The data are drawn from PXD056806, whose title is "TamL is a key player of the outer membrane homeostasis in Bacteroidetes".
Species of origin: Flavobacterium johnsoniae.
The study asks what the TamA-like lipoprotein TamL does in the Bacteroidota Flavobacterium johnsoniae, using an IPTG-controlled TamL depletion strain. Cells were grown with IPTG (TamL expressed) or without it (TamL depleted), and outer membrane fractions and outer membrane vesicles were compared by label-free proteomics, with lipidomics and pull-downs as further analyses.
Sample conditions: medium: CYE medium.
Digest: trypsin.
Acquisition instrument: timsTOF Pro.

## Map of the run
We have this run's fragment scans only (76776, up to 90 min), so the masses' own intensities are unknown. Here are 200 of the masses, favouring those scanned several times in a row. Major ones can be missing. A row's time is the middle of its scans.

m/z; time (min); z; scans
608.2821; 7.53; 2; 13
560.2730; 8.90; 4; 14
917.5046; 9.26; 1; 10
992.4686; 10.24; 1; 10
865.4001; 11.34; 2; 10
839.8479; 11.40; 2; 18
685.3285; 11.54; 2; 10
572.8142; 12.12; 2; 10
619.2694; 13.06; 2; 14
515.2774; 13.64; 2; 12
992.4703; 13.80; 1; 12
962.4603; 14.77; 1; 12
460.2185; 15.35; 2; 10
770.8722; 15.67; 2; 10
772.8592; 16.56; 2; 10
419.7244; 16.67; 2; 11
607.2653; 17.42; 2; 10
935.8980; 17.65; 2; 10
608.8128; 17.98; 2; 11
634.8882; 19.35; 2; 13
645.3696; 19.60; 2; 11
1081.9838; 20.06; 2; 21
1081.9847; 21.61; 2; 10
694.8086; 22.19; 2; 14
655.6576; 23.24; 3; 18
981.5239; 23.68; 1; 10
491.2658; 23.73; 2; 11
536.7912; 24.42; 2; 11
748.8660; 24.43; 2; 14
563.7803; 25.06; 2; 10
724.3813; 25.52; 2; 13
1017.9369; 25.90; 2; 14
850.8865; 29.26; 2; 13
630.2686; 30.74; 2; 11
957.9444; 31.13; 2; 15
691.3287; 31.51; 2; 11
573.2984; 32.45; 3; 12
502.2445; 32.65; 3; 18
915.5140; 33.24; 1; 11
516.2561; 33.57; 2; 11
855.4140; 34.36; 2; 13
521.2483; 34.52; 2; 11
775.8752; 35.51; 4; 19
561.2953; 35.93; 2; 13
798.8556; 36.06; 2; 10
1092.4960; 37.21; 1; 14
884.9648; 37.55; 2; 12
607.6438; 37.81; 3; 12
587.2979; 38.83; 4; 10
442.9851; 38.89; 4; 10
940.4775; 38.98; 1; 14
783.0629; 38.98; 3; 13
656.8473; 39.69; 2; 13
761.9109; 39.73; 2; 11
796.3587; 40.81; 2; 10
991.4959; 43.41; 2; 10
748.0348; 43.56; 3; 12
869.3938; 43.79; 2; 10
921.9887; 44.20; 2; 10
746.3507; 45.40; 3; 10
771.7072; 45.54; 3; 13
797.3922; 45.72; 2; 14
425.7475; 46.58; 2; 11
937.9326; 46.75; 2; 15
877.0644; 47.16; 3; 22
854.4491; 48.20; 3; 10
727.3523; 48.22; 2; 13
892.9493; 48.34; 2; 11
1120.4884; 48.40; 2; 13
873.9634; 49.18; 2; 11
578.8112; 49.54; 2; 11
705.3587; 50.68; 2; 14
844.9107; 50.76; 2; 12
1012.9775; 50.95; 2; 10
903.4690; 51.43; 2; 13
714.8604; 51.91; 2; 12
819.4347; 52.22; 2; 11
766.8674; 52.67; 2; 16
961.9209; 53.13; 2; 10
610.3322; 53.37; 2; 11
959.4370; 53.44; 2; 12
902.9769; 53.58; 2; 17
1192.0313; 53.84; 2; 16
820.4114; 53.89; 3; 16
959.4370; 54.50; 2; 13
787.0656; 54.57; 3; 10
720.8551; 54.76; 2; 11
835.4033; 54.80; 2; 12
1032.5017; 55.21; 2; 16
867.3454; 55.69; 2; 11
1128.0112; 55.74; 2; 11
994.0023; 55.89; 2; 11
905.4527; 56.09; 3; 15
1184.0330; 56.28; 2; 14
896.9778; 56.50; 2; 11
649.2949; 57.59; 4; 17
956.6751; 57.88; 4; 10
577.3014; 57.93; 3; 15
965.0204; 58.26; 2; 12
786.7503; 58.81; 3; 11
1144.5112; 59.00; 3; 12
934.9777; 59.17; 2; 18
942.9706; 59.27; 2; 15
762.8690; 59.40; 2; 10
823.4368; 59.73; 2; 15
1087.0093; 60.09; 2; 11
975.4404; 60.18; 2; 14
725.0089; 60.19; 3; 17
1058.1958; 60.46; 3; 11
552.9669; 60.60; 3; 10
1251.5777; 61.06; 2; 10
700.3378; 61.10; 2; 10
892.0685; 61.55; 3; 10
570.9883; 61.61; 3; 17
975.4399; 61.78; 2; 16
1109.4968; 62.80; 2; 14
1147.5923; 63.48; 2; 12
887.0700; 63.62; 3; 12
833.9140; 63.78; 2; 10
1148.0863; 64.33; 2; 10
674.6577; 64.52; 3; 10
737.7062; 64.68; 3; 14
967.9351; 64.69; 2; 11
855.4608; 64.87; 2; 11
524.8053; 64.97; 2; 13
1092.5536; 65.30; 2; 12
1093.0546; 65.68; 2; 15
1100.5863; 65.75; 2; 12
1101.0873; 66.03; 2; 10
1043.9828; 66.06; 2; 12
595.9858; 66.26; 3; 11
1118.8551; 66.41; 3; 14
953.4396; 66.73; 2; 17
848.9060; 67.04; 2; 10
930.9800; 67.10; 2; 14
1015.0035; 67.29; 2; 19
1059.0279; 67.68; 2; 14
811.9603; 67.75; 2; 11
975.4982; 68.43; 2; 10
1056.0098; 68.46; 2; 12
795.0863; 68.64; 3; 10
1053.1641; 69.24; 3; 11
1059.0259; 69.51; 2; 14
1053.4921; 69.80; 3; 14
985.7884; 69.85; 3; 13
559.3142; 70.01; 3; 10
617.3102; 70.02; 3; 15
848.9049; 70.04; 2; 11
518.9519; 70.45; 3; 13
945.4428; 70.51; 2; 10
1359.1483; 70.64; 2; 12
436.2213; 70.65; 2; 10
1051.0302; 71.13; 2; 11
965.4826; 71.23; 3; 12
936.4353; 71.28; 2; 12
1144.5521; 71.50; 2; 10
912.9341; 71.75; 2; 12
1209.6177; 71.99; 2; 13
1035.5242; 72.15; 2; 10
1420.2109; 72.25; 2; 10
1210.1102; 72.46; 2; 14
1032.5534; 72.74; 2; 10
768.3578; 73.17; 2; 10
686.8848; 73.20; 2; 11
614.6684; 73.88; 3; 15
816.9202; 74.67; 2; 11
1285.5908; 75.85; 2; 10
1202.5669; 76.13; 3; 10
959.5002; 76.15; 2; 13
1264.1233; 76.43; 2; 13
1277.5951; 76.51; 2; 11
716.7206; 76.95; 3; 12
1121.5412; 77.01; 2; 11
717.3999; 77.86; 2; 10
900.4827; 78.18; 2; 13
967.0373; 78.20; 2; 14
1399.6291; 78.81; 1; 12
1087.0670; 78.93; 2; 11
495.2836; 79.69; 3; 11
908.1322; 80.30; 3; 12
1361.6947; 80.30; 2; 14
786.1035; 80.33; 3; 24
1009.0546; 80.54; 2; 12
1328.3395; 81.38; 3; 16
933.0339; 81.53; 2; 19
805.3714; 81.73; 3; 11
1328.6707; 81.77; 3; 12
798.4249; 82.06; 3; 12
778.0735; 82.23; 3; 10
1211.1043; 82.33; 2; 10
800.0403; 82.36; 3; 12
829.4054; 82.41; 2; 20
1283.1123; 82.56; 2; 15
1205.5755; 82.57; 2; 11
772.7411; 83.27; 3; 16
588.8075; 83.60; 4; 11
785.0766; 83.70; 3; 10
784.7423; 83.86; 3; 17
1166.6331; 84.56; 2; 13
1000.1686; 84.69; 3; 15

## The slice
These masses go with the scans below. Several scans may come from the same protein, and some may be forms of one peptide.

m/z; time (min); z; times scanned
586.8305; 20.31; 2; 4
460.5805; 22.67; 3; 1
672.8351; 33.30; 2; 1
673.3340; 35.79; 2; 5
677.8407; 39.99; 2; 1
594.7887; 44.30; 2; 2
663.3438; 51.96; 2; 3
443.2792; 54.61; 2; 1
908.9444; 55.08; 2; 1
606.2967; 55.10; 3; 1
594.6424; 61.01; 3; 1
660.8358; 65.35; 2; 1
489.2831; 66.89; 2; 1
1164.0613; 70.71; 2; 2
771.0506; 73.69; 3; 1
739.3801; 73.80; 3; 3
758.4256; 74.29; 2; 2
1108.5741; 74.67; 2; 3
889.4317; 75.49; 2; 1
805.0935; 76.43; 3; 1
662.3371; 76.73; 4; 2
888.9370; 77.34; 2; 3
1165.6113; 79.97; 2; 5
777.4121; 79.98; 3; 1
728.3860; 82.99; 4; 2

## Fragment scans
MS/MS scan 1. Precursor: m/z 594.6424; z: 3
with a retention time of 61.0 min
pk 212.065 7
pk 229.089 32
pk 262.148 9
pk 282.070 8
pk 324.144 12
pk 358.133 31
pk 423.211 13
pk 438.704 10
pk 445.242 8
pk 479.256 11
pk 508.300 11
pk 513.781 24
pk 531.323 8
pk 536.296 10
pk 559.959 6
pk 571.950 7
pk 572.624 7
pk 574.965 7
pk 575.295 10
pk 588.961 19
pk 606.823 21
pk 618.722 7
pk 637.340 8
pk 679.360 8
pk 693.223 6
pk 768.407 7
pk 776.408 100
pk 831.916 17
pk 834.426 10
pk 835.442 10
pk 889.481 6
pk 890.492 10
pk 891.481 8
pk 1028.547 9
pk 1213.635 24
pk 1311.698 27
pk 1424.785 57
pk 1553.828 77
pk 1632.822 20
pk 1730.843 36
Best match: NNELVWHLPNDFKR, probability 0.99
Assignments: 212.065: b2-NH3, 229.089: b2, 324.144: internal-WH, 358.133: b3, 438.704: b7-NH3²⁺, 445.242: y7²⁺, 513.781: y8²⁺, 536.296: internal-LVWH, 588.961: prec-NH3³⁺, 606.823: y9²⁺, 679.360: y5, 768.407: y12-H2O²⁺, 776.408: y6, 834.426: y13²⁺, 889.481: y7, 1311.698: y10, 1424.785: y11, 1553.828: y12

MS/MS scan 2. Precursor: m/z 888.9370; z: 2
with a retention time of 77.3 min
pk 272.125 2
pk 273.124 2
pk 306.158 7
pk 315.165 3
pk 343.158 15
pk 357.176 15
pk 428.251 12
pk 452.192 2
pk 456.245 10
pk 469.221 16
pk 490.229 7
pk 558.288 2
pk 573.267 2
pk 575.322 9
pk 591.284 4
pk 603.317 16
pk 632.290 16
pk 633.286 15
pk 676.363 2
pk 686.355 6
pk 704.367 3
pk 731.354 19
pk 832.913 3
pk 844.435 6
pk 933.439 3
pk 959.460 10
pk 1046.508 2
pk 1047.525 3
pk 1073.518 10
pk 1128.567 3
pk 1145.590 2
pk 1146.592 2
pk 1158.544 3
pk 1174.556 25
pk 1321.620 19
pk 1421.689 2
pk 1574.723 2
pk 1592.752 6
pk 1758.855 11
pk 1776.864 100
Best match: IAGDVFTNDIVYYMR, probability 0.99
Assignments: 272.125: internal-GDV, 306.158: y2, 357.176: b4, 428.251: a5, 452.192: y3-NH3, 456.245: b5, 469.221: y3, 575.322: a6, 603.317: b6, 632.290: y4, 676.363: a7, 686.355: b7-H2O, 704.367: b7, 731.354: y5, 844.435: y6, 933.439: b9, 959.460: y7, 1046.508: b10, 1073.518: y8, 1128.567: b11-NH3, 1145.590: b11, 1146.592: b11 13C, 1174.556: y9, 1321.620: y10, 1574.723: y13-H2O, 1592.752: y13, 1776.864: prec

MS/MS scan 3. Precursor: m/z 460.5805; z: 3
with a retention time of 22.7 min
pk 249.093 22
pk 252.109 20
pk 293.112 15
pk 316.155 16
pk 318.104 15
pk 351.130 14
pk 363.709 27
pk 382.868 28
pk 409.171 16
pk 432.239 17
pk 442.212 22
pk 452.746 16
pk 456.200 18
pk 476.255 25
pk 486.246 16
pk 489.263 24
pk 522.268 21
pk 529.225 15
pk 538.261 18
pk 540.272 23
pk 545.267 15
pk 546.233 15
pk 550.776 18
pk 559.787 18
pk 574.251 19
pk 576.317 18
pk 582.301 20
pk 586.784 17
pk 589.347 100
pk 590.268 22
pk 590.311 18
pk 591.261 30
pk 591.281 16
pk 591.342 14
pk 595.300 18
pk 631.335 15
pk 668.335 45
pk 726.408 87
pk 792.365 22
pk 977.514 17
Best match: SLTTNHHIIMGR, probability 0.90
Assignments: 363.709: y6²⁺, 432.239: y7²⁺, 489.263: y8²⁺, 589.347: y5, 590.311: y10²⁺, 726.408: y6, 977.514: y8

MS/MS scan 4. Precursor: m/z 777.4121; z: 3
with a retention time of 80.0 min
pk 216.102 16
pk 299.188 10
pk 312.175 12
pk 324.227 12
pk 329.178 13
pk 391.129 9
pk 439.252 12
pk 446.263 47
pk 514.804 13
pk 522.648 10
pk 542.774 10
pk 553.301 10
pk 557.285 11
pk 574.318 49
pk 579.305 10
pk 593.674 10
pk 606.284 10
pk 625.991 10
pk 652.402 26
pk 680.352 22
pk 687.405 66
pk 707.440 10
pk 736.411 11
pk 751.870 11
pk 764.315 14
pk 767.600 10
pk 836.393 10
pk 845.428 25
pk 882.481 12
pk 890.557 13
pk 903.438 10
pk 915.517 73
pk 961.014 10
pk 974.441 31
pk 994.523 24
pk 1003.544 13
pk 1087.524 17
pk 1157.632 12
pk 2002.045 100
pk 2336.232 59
Best match: NTIPIIDNYEELDLLQGEIK, probability 0.90
Assignments: 324.227: internal-IPI, 329.178: b3, 446.263: y4, 514.804: y9²⁺, 553.301: internal-PIIDN, 557.285: y5-NH3, 574.318: y5, 652.402: b6, 687.405: y6, 915.517: y8, 1157.632: y10, 2002.045: y17

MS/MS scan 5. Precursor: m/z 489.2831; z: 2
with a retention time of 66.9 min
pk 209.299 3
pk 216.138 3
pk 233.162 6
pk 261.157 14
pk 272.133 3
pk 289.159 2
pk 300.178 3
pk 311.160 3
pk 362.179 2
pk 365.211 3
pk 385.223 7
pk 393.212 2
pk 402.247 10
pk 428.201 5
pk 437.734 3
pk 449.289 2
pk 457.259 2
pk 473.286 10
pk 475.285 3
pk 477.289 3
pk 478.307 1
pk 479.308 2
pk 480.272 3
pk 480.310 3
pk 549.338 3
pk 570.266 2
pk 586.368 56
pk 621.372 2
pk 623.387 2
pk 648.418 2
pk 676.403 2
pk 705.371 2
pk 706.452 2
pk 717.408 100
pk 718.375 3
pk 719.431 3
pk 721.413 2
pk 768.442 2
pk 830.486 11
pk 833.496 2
Best match: FIMLAINR, probability 0.99
Assignments: 233.162: a2, 261.157: b2, 272.133: y2-NH3, 289.159: y2, 385.223: y3-NH3, 402.247: y3, 473.286: y4, 480.272: prec-H2O²⁺, 586.368: y5, 717.408: y6, 830.486: y7

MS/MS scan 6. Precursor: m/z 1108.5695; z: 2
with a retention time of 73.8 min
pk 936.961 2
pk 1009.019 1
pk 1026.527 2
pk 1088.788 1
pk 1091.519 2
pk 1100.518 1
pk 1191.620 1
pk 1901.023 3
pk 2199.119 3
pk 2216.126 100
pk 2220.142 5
Best match: EADFITLHVPAQDGYIIGEK, probability 0.60
Assignments: 1026.527: b9, 1901.023: y17, 2216.126: prec

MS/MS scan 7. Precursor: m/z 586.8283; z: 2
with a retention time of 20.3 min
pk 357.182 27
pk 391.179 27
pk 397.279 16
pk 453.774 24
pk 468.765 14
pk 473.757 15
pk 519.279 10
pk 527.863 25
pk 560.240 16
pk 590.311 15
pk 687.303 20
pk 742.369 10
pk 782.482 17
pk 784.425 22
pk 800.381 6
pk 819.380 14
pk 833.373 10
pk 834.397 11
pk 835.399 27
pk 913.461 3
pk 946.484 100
Best match: IILGADAKDEK, probability 0.99
Assignments: 391.179: y3, 397.279: b4, 519.279: y4, 590.311: y5, 782.482: b8, 946.484: y9

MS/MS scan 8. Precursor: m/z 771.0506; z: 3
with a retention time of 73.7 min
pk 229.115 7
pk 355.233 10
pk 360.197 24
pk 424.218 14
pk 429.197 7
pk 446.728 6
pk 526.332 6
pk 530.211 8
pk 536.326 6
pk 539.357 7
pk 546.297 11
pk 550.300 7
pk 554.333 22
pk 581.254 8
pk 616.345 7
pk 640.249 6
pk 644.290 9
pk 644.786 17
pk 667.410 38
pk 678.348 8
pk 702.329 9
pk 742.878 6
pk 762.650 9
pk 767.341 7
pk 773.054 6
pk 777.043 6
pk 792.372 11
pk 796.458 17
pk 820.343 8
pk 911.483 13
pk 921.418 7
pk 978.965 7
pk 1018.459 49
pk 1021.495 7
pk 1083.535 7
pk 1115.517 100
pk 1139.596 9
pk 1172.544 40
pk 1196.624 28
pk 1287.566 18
Best match: IQIGAAIEDLDGPPEDMSVQGR, probability 0.99
Assignments: 355.233: b3, 360.197: y3, 429.197: internal-AIED, 526.332: a6, 536.326: b6-H2O, 546.297: y5, 554.333: b6, 644.290: y12²⁺, 667.410: b7, 792.372: y7, 796.458: b8, 911.483: b9, 921.418: y8, 978.965: y19²⁺, 1018.459: y9, 1115.517: y10, 1139.596: b11, 1172.544: y11, 1196.624: b12, 1287.566: y12

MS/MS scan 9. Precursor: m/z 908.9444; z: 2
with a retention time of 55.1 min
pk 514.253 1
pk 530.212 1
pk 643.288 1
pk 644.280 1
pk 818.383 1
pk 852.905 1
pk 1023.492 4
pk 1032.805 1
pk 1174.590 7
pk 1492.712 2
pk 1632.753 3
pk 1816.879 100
Best match: IAAEEEPKFEFYTSR, probability 0.60
Assignments: 514.253: b5, 643.288: b6, 1174.590: y9, 1632.753: y13, 1816.879: prec

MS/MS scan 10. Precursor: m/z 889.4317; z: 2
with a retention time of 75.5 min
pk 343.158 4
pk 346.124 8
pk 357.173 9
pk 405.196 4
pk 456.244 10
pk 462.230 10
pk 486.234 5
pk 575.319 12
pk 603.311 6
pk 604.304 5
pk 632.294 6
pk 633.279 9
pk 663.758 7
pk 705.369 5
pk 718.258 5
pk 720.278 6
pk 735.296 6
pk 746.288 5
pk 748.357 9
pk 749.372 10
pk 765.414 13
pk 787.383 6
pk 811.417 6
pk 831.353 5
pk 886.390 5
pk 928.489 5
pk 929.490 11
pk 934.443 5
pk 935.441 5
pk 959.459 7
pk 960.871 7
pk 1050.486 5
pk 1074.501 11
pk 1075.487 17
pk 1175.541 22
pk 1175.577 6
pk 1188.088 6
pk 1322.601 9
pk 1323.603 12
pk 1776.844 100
Compared with scan 2, the neutral mass is about 0.99 Da heavier. Shared peaks include scan 2's b4, b5, b6, y4 and y7. Moved by the same mass: that scan's y8 to 1074.501, y9 to 1175.541, y10 to 1322.601.
Best match: IAGDVFTN(deam)DIVYYMR, probability 0.90
Assignments: 357.173: b4, 456.244: b5, 575.319: a6, 603.311: b6, 632.294: y4, 959.459: y7, 1074.501: y8, 1175.541: y9, 1322.601: y10, 1323.603: y10 13C

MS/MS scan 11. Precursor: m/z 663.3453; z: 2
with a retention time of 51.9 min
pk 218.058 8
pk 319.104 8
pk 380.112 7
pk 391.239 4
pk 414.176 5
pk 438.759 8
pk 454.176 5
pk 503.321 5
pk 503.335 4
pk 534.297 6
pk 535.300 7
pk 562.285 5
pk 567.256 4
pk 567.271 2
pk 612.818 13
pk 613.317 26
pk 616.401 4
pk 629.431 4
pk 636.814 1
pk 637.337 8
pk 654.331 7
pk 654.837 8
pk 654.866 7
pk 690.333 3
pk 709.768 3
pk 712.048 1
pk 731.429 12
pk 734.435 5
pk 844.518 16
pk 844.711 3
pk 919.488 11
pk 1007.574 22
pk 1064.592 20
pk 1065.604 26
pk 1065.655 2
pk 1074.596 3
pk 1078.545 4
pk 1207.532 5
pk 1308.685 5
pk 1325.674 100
Best match: TC(cam)GYIDILKDK, probability 0.99
Assignments: 319.104: b3, 503.321: y4, 612.818: y10²⁺, 616.401: y5, 654.331: prec-H2O²⁺, 654.837: prec-NH3²⁺, 731.429: y6, 844.518: y7, 1007.574: y8, 1064.592: y9, 1065.604: y9 13C, 1325.674: prec

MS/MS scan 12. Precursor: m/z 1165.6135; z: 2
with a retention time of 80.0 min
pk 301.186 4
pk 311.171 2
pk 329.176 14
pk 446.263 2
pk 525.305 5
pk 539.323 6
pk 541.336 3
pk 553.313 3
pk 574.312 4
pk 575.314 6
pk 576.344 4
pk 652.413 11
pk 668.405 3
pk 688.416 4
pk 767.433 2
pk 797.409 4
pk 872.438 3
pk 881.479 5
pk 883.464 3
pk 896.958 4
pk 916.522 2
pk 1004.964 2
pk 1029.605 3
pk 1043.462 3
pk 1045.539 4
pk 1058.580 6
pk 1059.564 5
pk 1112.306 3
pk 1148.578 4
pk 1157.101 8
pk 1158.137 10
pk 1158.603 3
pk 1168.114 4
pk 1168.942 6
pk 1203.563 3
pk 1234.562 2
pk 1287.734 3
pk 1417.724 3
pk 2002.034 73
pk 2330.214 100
The same neutral mass as scan 4, at another charge and at about the same time. The peaks in common include scan 4's b3, b6, y4, y5 and y17.
Best match: NTIPIIDNYEELDLLQGEIK, probability 0.90
Assignments: 301.186: a3, 311.171: b3-H2O, 329.176: b3, 446.263: y4, 539.323: b5, 574.312: y5, 652.413: b6, 767.433: b7, 881.479: b8, 1157.101: prec-NH3²⁺, 2002.034: y17, 2330.214: prec

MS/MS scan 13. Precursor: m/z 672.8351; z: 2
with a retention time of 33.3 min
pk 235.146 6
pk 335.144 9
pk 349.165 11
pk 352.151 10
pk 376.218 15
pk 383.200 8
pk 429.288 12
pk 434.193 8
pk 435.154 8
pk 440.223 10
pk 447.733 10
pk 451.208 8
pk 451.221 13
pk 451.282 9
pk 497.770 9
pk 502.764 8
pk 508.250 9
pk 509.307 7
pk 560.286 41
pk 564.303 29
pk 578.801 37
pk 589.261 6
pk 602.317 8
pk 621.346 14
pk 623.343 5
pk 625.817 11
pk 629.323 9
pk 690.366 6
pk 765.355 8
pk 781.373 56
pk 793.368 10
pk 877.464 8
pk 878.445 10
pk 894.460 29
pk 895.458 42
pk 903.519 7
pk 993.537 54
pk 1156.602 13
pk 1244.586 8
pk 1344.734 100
Best match: STYVIC(cam)NGFKR, probability 0.90
Assignments: 352.151: b3, 447.733: y7²⁺, 451.221: b4, 564.303: b5, 578.801: y9²⁺, 621.346: y5, 629.323: y10²⁺, 781.373: y6, 894.460: y7, 993.537: y8, 1156.602: y9

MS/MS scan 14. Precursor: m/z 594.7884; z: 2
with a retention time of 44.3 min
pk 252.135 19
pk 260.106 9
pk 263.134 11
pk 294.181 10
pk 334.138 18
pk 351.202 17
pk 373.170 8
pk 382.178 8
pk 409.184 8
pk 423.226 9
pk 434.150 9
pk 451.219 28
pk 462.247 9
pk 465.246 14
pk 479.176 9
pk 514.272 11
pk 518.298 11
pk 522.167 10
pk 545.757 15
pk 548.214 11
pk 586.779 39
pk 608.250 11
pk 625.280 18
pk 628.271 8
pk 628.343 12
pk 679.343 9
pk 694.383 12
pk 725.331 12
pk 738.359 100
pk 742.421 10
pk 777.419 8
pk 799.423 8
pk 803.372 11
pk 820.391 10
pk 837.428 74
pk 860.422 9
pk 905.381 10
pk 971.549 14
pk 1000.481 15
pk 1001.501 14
Against scan 13, the neutral mass is about 156.09 Da lighter. Shared peaks include scan 13's b4. Moved by the same mass: scan 13's y5 to 465.246 (y4 here), y6 to 625.280 (y5 here), y7 to 738.359 (y6 here), y8 to 837.428 (y7 here).
Best match: STYVIC(cam)NGFK, probability 0.99
Assignments: 294.181: y2, 334.138: b3-H2O, 351.202: y3, 423.226: a4, 451.219: b4, 465.246: y4, 608.250: y5-NH3, 625.280: y5, 738.359: y6, 837.428: y7

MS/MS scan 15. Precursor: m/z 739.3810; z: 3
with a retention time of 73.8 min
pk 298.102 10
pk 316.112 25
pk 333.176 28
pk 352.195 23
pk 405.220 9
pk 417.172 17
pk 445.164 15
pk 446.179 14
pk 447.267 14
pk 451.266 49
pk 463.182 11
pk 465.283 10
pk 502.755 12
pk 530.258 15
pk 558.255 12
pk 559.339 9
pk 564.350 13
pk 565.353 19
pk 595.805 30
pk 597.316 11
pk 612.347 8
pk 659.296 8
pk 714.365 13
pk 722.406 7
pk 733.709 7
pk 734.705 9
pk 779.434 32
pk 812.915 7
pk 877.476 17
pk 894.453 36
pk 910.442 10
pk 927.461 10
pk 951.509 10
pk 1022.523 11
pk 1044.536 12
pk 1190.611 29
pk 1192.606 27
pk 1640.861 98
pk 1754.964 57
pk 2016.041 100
Best match: EADFITLHVPAQDGYIIGEK, probability 0.99
Assignments: 298.102: b3-H2O, 316.112: b3, 333.176: y3, 352.195: internal-TLH, 447.267: internal-LHVP, 451.266: internal-TLHV, 463.182: b4, 465.283: internal-ITLH, 502.755: y9-H2O²⁺, 558.255: b5-H2O, 559.339: y5, 595.805: y11²⁺, 659.296: b6-H2O, 722.406: y6, 733.709: prec-NH3³⁺, 779.434: y7, 877.476: y16²⁺, 894.453: y8, 927.461: b8, 1022.523: y9, 1190.611: y11, 1640.861: y15, 2016.041: y18

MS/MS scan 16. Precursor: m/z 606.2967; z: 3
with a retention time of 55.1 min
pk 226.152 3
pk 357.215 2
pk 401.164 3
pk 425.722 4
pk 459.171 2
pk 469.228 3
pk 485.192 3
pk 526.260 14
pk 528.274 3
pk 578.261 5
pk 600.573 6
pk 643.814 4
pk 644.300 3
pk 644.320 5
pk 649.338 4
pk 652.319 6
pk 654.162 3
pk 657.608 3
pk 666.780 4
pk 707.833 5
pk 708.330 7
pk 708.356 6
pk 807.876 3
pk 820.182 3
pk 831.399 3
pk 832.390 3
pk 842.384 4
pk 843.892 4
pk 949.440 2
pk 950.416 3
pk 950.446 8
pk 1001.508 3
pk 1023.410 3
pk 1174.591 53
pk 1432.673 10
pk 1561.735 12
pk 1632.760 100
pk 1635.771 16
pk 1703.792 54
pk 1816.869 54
Best match: IAAEEEPKFEFYTSR, probability 0.99
Assignments: 401.164: internal-AAEE, 425.722: b8-H2O²⁺, 459.171: internal-AEEE, 485.192: internal-EEEP, 526.260: y4, 643.814: y10-NH3²⁺, 644.320: y10-NH3²⁺ 13C, 649.338: internal-PKFEF, 652.319: y10²⁺, 707.833: y11-H2O²⁺, 708.330: y11-NH3²⁺, 807.876: y13-H2O²⁺, 843.892: y14-NH3²⁺, 949.440: y7, 1174.591: y9, 1432.673: y11, 1561.735: y12, 1632.760: y13, 1703.792: y14, 1816.869: prec

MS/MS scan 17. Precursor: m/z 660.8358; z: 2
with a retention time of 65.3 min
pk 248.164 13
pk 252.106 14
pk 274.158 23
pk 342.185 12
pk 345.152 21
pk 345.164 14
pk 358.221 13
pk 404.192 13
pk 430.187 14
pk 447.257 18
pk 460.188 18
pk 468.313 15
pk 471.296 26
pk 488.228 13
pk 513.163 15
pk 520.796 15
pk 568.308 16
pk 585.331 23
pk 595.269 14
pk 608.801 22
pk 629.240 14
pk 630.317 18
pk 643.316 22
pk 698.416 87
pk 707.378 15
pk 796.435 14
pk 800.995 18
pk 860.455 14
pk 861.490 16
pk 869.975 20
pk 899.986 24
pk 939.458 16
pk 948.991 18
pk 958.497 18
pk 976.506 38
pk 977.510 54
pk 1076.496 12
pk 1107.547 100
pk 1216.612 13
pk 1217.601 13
Best match: NVMDYLNPNIK, probability 0.99
Assignments: 345.164: b3, 460.188: b4, 471.296: y4, 568.308: y5-NH3, 585.331: y5, 698.416: y6, 861.490: y7, 958.497: y8-H2O, 976.506: y8, 1107.547: y9

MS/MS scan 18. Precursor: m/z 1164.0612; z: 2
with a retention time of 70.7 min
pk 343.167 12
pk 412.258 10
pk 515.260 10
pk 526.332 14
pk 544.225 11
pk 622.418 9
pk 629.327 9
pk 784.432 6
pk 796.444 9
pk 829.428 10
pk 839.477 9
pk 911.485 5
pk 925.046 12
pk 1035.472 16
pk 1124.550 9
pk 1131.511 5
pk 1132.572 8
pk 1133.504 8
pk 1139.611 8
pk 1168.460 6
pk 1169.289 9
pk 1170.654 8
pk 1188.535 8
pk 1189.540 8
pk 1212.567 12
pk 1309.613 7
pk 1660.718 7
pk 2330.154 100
Compared with scan 8, the neutral mass is about 15.98 Da heavier. The peaks in common include scan 8's b9 and b11. Shifted by that mass: that scan's y10 to 1131.511, y11 to 1188.535.
Best match: IQIGAAIEDLDGPPEDM(ox)SVQGR, probability 0.90
Assignments: 412.258: b4, 911.485: b9, 1131.511: y10, 1139.611: b11, 1188.535: y11, 1189.540: y11 13C, 1660.718: y15

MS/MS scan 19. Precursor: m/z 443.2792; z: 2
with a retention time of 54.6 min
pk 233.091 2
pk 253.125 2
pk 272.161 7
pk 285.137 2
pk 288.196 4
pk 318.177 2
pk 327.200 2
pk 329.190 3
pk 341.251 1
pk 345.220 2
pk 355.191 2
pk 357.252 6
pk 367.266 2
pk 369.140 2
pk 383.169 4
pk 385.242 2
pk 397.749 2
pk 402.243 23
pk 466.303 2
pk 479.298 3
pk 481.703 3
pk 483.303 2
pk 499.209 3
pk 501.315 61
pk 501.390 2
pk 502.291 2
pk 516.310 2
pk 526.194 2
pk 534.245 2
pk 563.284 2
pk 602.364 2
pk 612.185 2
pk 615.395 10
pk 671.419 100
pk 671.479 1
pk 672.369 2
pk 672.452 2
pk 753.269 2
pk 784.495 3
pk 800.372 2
Best match: TLGIVGIGR, probability 0.99
Assignments: 272.161: b3, 327.200: internal-GIVG, 345.220: y3, 385.242: b4, 402.243: y4, 466.303: b5-H2O, 501.315: y5, 671.419: y7, 784.495: y8

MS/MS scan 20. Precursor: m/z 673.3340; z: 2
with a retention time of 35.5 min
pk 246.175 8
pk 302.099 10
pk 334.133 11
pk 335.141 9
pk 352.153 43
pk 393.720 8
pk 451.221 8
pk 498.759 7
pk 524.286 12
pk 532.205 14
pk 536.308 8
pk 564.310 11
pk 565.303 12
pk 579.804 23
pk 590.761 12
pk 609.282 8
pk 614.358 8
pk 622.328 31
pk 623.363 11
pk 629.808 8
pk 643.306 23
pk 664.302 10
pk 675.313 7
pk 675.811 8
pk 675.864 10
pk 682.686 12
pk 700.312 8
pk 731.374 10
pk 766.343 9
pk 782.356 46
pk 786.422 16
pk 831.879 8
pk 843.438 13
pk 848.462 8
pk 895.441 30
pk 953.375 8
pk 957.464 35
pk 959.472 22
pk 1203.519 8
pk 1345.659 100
Compared with scan 13, this peptide measures about 1.00 Da heavier. Shared peaks include scan 13's b3, b4 and b5. Moved by the same mass, divided by the ion's charge: that scan's y5 to 622.328, y6 to 782.356, y7 to 895.441, y10²⁺ to 629.808.
Best match: STYVIC(cam)N(deam)GFKR, probability 0.75
Assignments: 334.133: b3-H2O, 352.153: b3, 451.221: b4, 536.308: a5, 564.310: b5, 622.328: y5, 629.808: y10²⁺, 782.356: y6, 895.441: y7, 1345.659: prec

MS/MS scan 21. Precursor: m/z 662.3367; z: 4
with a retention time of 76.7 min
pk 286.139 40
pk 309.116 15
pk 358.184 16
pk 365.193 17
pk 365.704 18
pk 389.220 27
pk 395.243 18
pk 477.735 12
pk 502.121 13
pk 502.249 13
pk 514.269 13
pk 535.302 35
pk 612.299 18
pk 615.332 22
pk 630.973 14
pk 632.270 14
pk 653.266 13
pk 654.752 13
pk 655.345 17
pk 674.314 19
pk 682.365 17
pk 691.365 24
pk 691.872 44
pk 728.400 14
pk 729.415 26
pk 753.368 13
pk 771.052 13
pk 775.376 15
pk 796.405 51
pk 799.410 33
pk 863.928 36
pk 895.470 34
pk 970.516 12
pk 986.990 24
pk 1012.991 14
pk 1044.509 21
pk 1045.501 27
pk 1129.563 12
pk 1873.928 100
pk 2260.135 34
Best match: VAFAGLDVFESEPKPEMAILMHSK, probability 0.90
Assignments: 286.139: internal-GLD, 389.220: b4, 502.249: y4, 615.332: y5, 655.345: internal-PEMAIL, 682.365: y12-H2O²⁺, 691.365: y12²⁺, 728.400: y6, 753.368: y20³⁺, 799.410: y14²⁺, 863.928: y15²⁺, 986.990: y17²⁺, 1044.509: y18²⁺, 1129.563: y20²⁺, 1873.928: y16

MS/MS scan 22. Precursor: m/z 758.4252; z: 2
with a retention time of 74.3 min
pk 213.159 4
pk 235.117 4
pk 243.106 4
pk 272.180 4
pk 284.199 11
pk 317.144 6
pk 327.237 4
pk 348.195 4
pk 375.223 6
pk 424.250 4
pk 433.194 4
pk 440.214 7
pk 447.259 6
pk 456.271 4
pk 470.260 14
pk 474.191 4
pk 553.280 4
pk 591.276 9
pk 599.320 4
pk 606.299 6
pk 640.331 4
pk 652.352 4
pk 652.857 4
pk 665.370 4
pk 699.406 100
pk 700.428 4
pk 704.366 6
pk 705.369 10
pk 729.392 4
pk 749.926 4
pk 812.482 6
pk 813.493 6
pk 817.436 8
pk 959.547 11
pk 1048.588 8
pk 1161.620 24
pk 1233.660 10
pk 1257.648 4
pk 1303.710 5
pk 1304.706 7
Best match: VIAADSFIPQVDIK, probability 0.99
Assignments: 213.159: b2, 284.199: b3, 348.195: internal-SFI, 375.223: y3, 440.214: internal-PQVD, 470.260: b5, 652.352: y12²⁺, 652.857: y12²⁺ 13C, 699.406: y6, 704.366: b7, 749.926: prec-NH3²⁺, 812.482: y7, 817.436: b8, 959.547: y8, 1161.620: y10, 1303.710: y12, 1304.706: y12 13C

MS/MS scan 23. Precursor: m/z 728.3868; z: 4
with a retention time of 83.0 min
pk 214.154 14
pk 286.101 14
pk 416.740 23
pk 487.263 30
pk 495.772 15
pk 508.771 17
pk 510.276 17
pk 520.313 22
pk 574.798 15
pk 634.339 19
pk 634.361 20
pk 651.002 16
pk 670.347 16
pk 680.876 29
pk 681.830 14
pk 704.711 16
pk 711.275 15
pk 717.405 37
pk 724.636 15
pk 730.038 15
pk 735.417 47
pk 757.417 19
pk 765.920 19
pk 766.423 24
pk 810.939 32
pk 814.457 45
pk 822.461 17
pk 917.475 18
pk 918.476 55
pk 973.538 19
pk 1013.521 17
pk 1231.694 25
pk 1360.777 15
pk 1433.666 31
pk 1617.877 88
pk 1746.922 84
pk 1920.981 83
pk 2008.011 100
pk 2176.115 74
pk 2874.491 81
Best match: GIHVINTPASSSESVAELVFGHLFSGVR, probability 0.90
Assignments: 416.740: b8²⁺, 487.263: b10-NH3²⁺, 495.772: b10²⁺, 510.276: y9²⁺, 634.361: b6, 680.876: y12²⁺, 681.830: b14-H2O²⁺, 717.405: b7-H2O, 735.417: b7, 757.417: y14-NH3²⁺, 765.920: y14²⁺, 766.423: y14²⁺ 13C, 814.457: b8-H2O, 917.475: y17²⁺, 1231.694: y11, 1617.877: y15, 1746.922: y16, 1920.981: y18, 2008.011: y19, 2176.115: y21

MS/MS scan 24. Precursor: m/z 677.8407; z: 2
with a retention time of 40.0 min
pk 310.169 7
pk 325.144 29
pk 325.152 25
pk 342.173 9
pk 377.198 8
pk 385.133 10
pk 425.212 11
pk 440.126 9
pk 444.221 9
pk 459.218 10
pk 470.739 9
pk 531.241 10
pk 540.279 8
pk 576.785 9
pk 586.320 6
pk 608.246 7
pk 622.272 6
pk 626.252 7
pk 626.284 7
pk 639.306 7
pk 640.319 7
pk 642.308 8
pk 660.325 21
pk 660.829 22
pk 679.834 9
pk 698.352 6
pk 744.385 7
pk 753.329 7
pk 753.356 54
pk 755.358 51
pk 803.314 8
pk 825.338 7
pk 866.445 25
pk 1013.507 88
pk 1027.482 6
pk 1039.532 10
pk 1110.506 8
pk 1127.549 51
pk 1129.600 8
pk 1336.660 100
Best match: QVNFINQNSYK, probability 0.99
Assignments: 325.152: b3-NH3, 342.173: b3, 425.212: y7-NH3²⁺, 622.272: y5-NH3, 639.306: y5, 698.352: b6-H2O, 753.356: y6, 866.445: y7, 1013.507: y8, 1027.482: b9-H2O, 1110.506: y9-NH3, 1127.549: y9

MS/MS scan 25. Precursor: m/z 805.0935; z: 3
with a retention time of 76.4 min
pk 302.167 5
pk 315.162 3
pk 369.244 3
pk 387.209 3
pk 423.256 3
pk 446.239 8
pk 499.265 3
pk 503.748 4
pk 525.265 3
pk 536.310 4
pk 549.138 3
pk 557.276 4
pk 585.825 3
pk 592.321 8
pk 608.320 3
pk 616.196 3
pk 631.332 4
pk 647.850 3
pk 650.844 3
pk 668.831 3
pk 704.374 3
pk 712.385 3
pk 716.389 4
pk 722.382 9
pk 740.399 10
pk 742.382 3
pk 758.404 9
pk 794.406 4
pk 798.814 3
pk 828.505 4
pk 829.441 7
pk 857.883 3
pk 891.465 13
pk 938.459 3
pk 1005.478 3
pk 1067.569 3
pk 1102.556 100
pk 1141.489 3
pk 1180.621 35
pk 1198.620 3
Best match: TISINASAPEITLPNPAGGFTVDK, probability 0.90
Assignments: 302.167: b3, 446.239: y9²⁺, 608.320: y12²⁺, 740.399: b8-H2O, 758.404: b8, 794.406: y8, 891.465: y9, 1102.556: y11, 1180.621: b12-H2O, 1198.620: b12

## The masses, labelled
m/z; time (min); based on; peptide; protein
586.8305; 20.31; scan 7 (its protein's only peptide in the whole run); IILGADAKDEK; hisA (rests on one peptide)
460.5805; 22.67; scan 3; SLTTNHHIIMGR; Dihydrofolate reductase (A0A1M6QVM8)
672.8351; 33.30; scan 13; STYVIC(cam)NGFKR; Arginine decarboxylase (A0A1M6TK70)
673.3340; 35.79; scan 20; STYVIC(cam)N(deam)GFKR (uncertain); Arginine decarboxylase (A0A1M6TK70), if the peptide is right
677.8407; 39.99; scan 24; QVNFINQNSYK; Alpha-glycosyltransferase-like protein Glycosyltransferase family 4 (A5FN53)
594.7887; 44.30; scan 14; STYVIC(cam)NGFK; Arginine decarboxylase (A0A1M6TK70)
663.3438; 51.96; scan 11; TC(cam)GYIDILKDK; Alpha-glycosyltransferase-like protein Glycosyltransferase family 4 (A5FN53)
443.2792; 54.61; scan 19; TLGIVGIGR; D-isomer specific 2-hydroxyacid dehydrogenase, NAD-binding (A5FH27)
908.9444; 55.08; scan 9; IAAEEEPKFEFYTSR (uncertain); Arginine decarboxylase (A0A1M6TK70), if the peptide is right
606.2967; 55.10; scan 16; IAAEEEPKFEFYTSR; Arginine decarboxylase (A0A1M6TK70)
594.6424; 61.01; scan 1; NNELVWHLPNDFKR; Dihydrofolate reductase (A0A1M6QVM8)
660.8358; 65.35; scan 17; NVMDYLNPNIK; Alpha-glycosyltransferase-like protein Glycosyltransferase family 4 (A5FN53)
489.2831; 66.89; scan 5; FIMLAINR; Arginine decarboxylase (A0A1M6TK70)
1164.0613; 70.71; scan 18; IQIGAAIEDLDGPPEDM(ox)SVQGR; mreB
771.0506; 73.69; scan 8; IQIGAAIEDLDGPPEDMSVQGR; mreB
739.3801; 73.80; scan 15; EADFITLHVPAQDGYIIGEK; D-isomer specific 2-hydroxyacid dehydrogenase, NAD-binding (A5FH27)
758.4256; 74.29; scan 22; VIAADSFIPQVDIK; D-isomer specific 2-hydroxyacid dehydrogenase, NAD-binding (A5FH27)
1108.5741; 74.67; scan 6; EADFITLHVPAQDGYIIGEK (uncertain); D-isomer specific 2-hydroxyacid dehydrogenase, NAD-binding (A5FH27), if the peptide is right
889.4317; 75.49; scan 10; IAGDVFTN(deam)DIVYYMR; mreB
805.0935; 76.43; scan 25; TISINASAPEITLPNPAGGFTVDK; PKD domain containing protein (A5FIR6)
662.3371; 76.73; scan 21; VAFAGLDVFESEPKPEMAILMHSK; D-isomer specific 2-hydroxyacid dehydrogenase, NAD-binding (A5FH27)
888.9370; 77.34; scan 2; IAGDVFTNDIVYYMR; mreB
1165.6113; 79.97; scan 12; NTIPIIDNYEELDLLQGEIK; Arginine decarboxylase (A0A1M6TK70)
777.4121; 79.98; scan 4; NTIPIIDNYEELDLLQGEIK; Arginine decarboxylase (A0A1M6TK70)
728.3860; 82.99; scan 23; GIHVINTPASSSESVAELVFGHLFSGVR; D-isomer specific 2-hydroxyacid dehydrogenase, NAD-binding (A5FH27)

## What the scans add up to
- Scans 1 and 3: 2 peptides of Dihydrofolate reductase (SAMN05444388_101473, A0A1M6QVM8). These scans cover residues 17-30 and 33-44 of its 160 residues.
- Scans 2, 8, 10 and 18: 2 peptides of Cell shape-determining protein MreB (mreB, A0A1B2TXW2). These scans cover residues 184-198 and 215-236 of its 342 residues.
- Scans 4, 5, 12, 13, 14 and 16: 5 peptides of Arginine decarboxylase (SAMN05444388_11542, A0A1M6TK70). These scans cover residues 125-135, 152-171, 180-194 and 354-361 of its 467 residues. Scans 9 and 20 may belong here too.
- Scans 11, 17 and 24: 3 peptides of Alpha-glycosyltransferase-like protein Glycosyltransferase family 4 (Fjoh_0338, A5FN53). These scans cover residues 51-61, 117-127 and 241-251 of its 392 residues.
- Scans 15, 19, 21, 22 and 23: 5 peptides of D-isomer specific 2-hydroxyacid dehydrogenase, NAD-binding (Fjoh_2461, A5FH27). These scans cover residues 87-114, 148-156, 172-185, 209-228 and 262-285 of its 316 residues. Scan 6 may belong here too.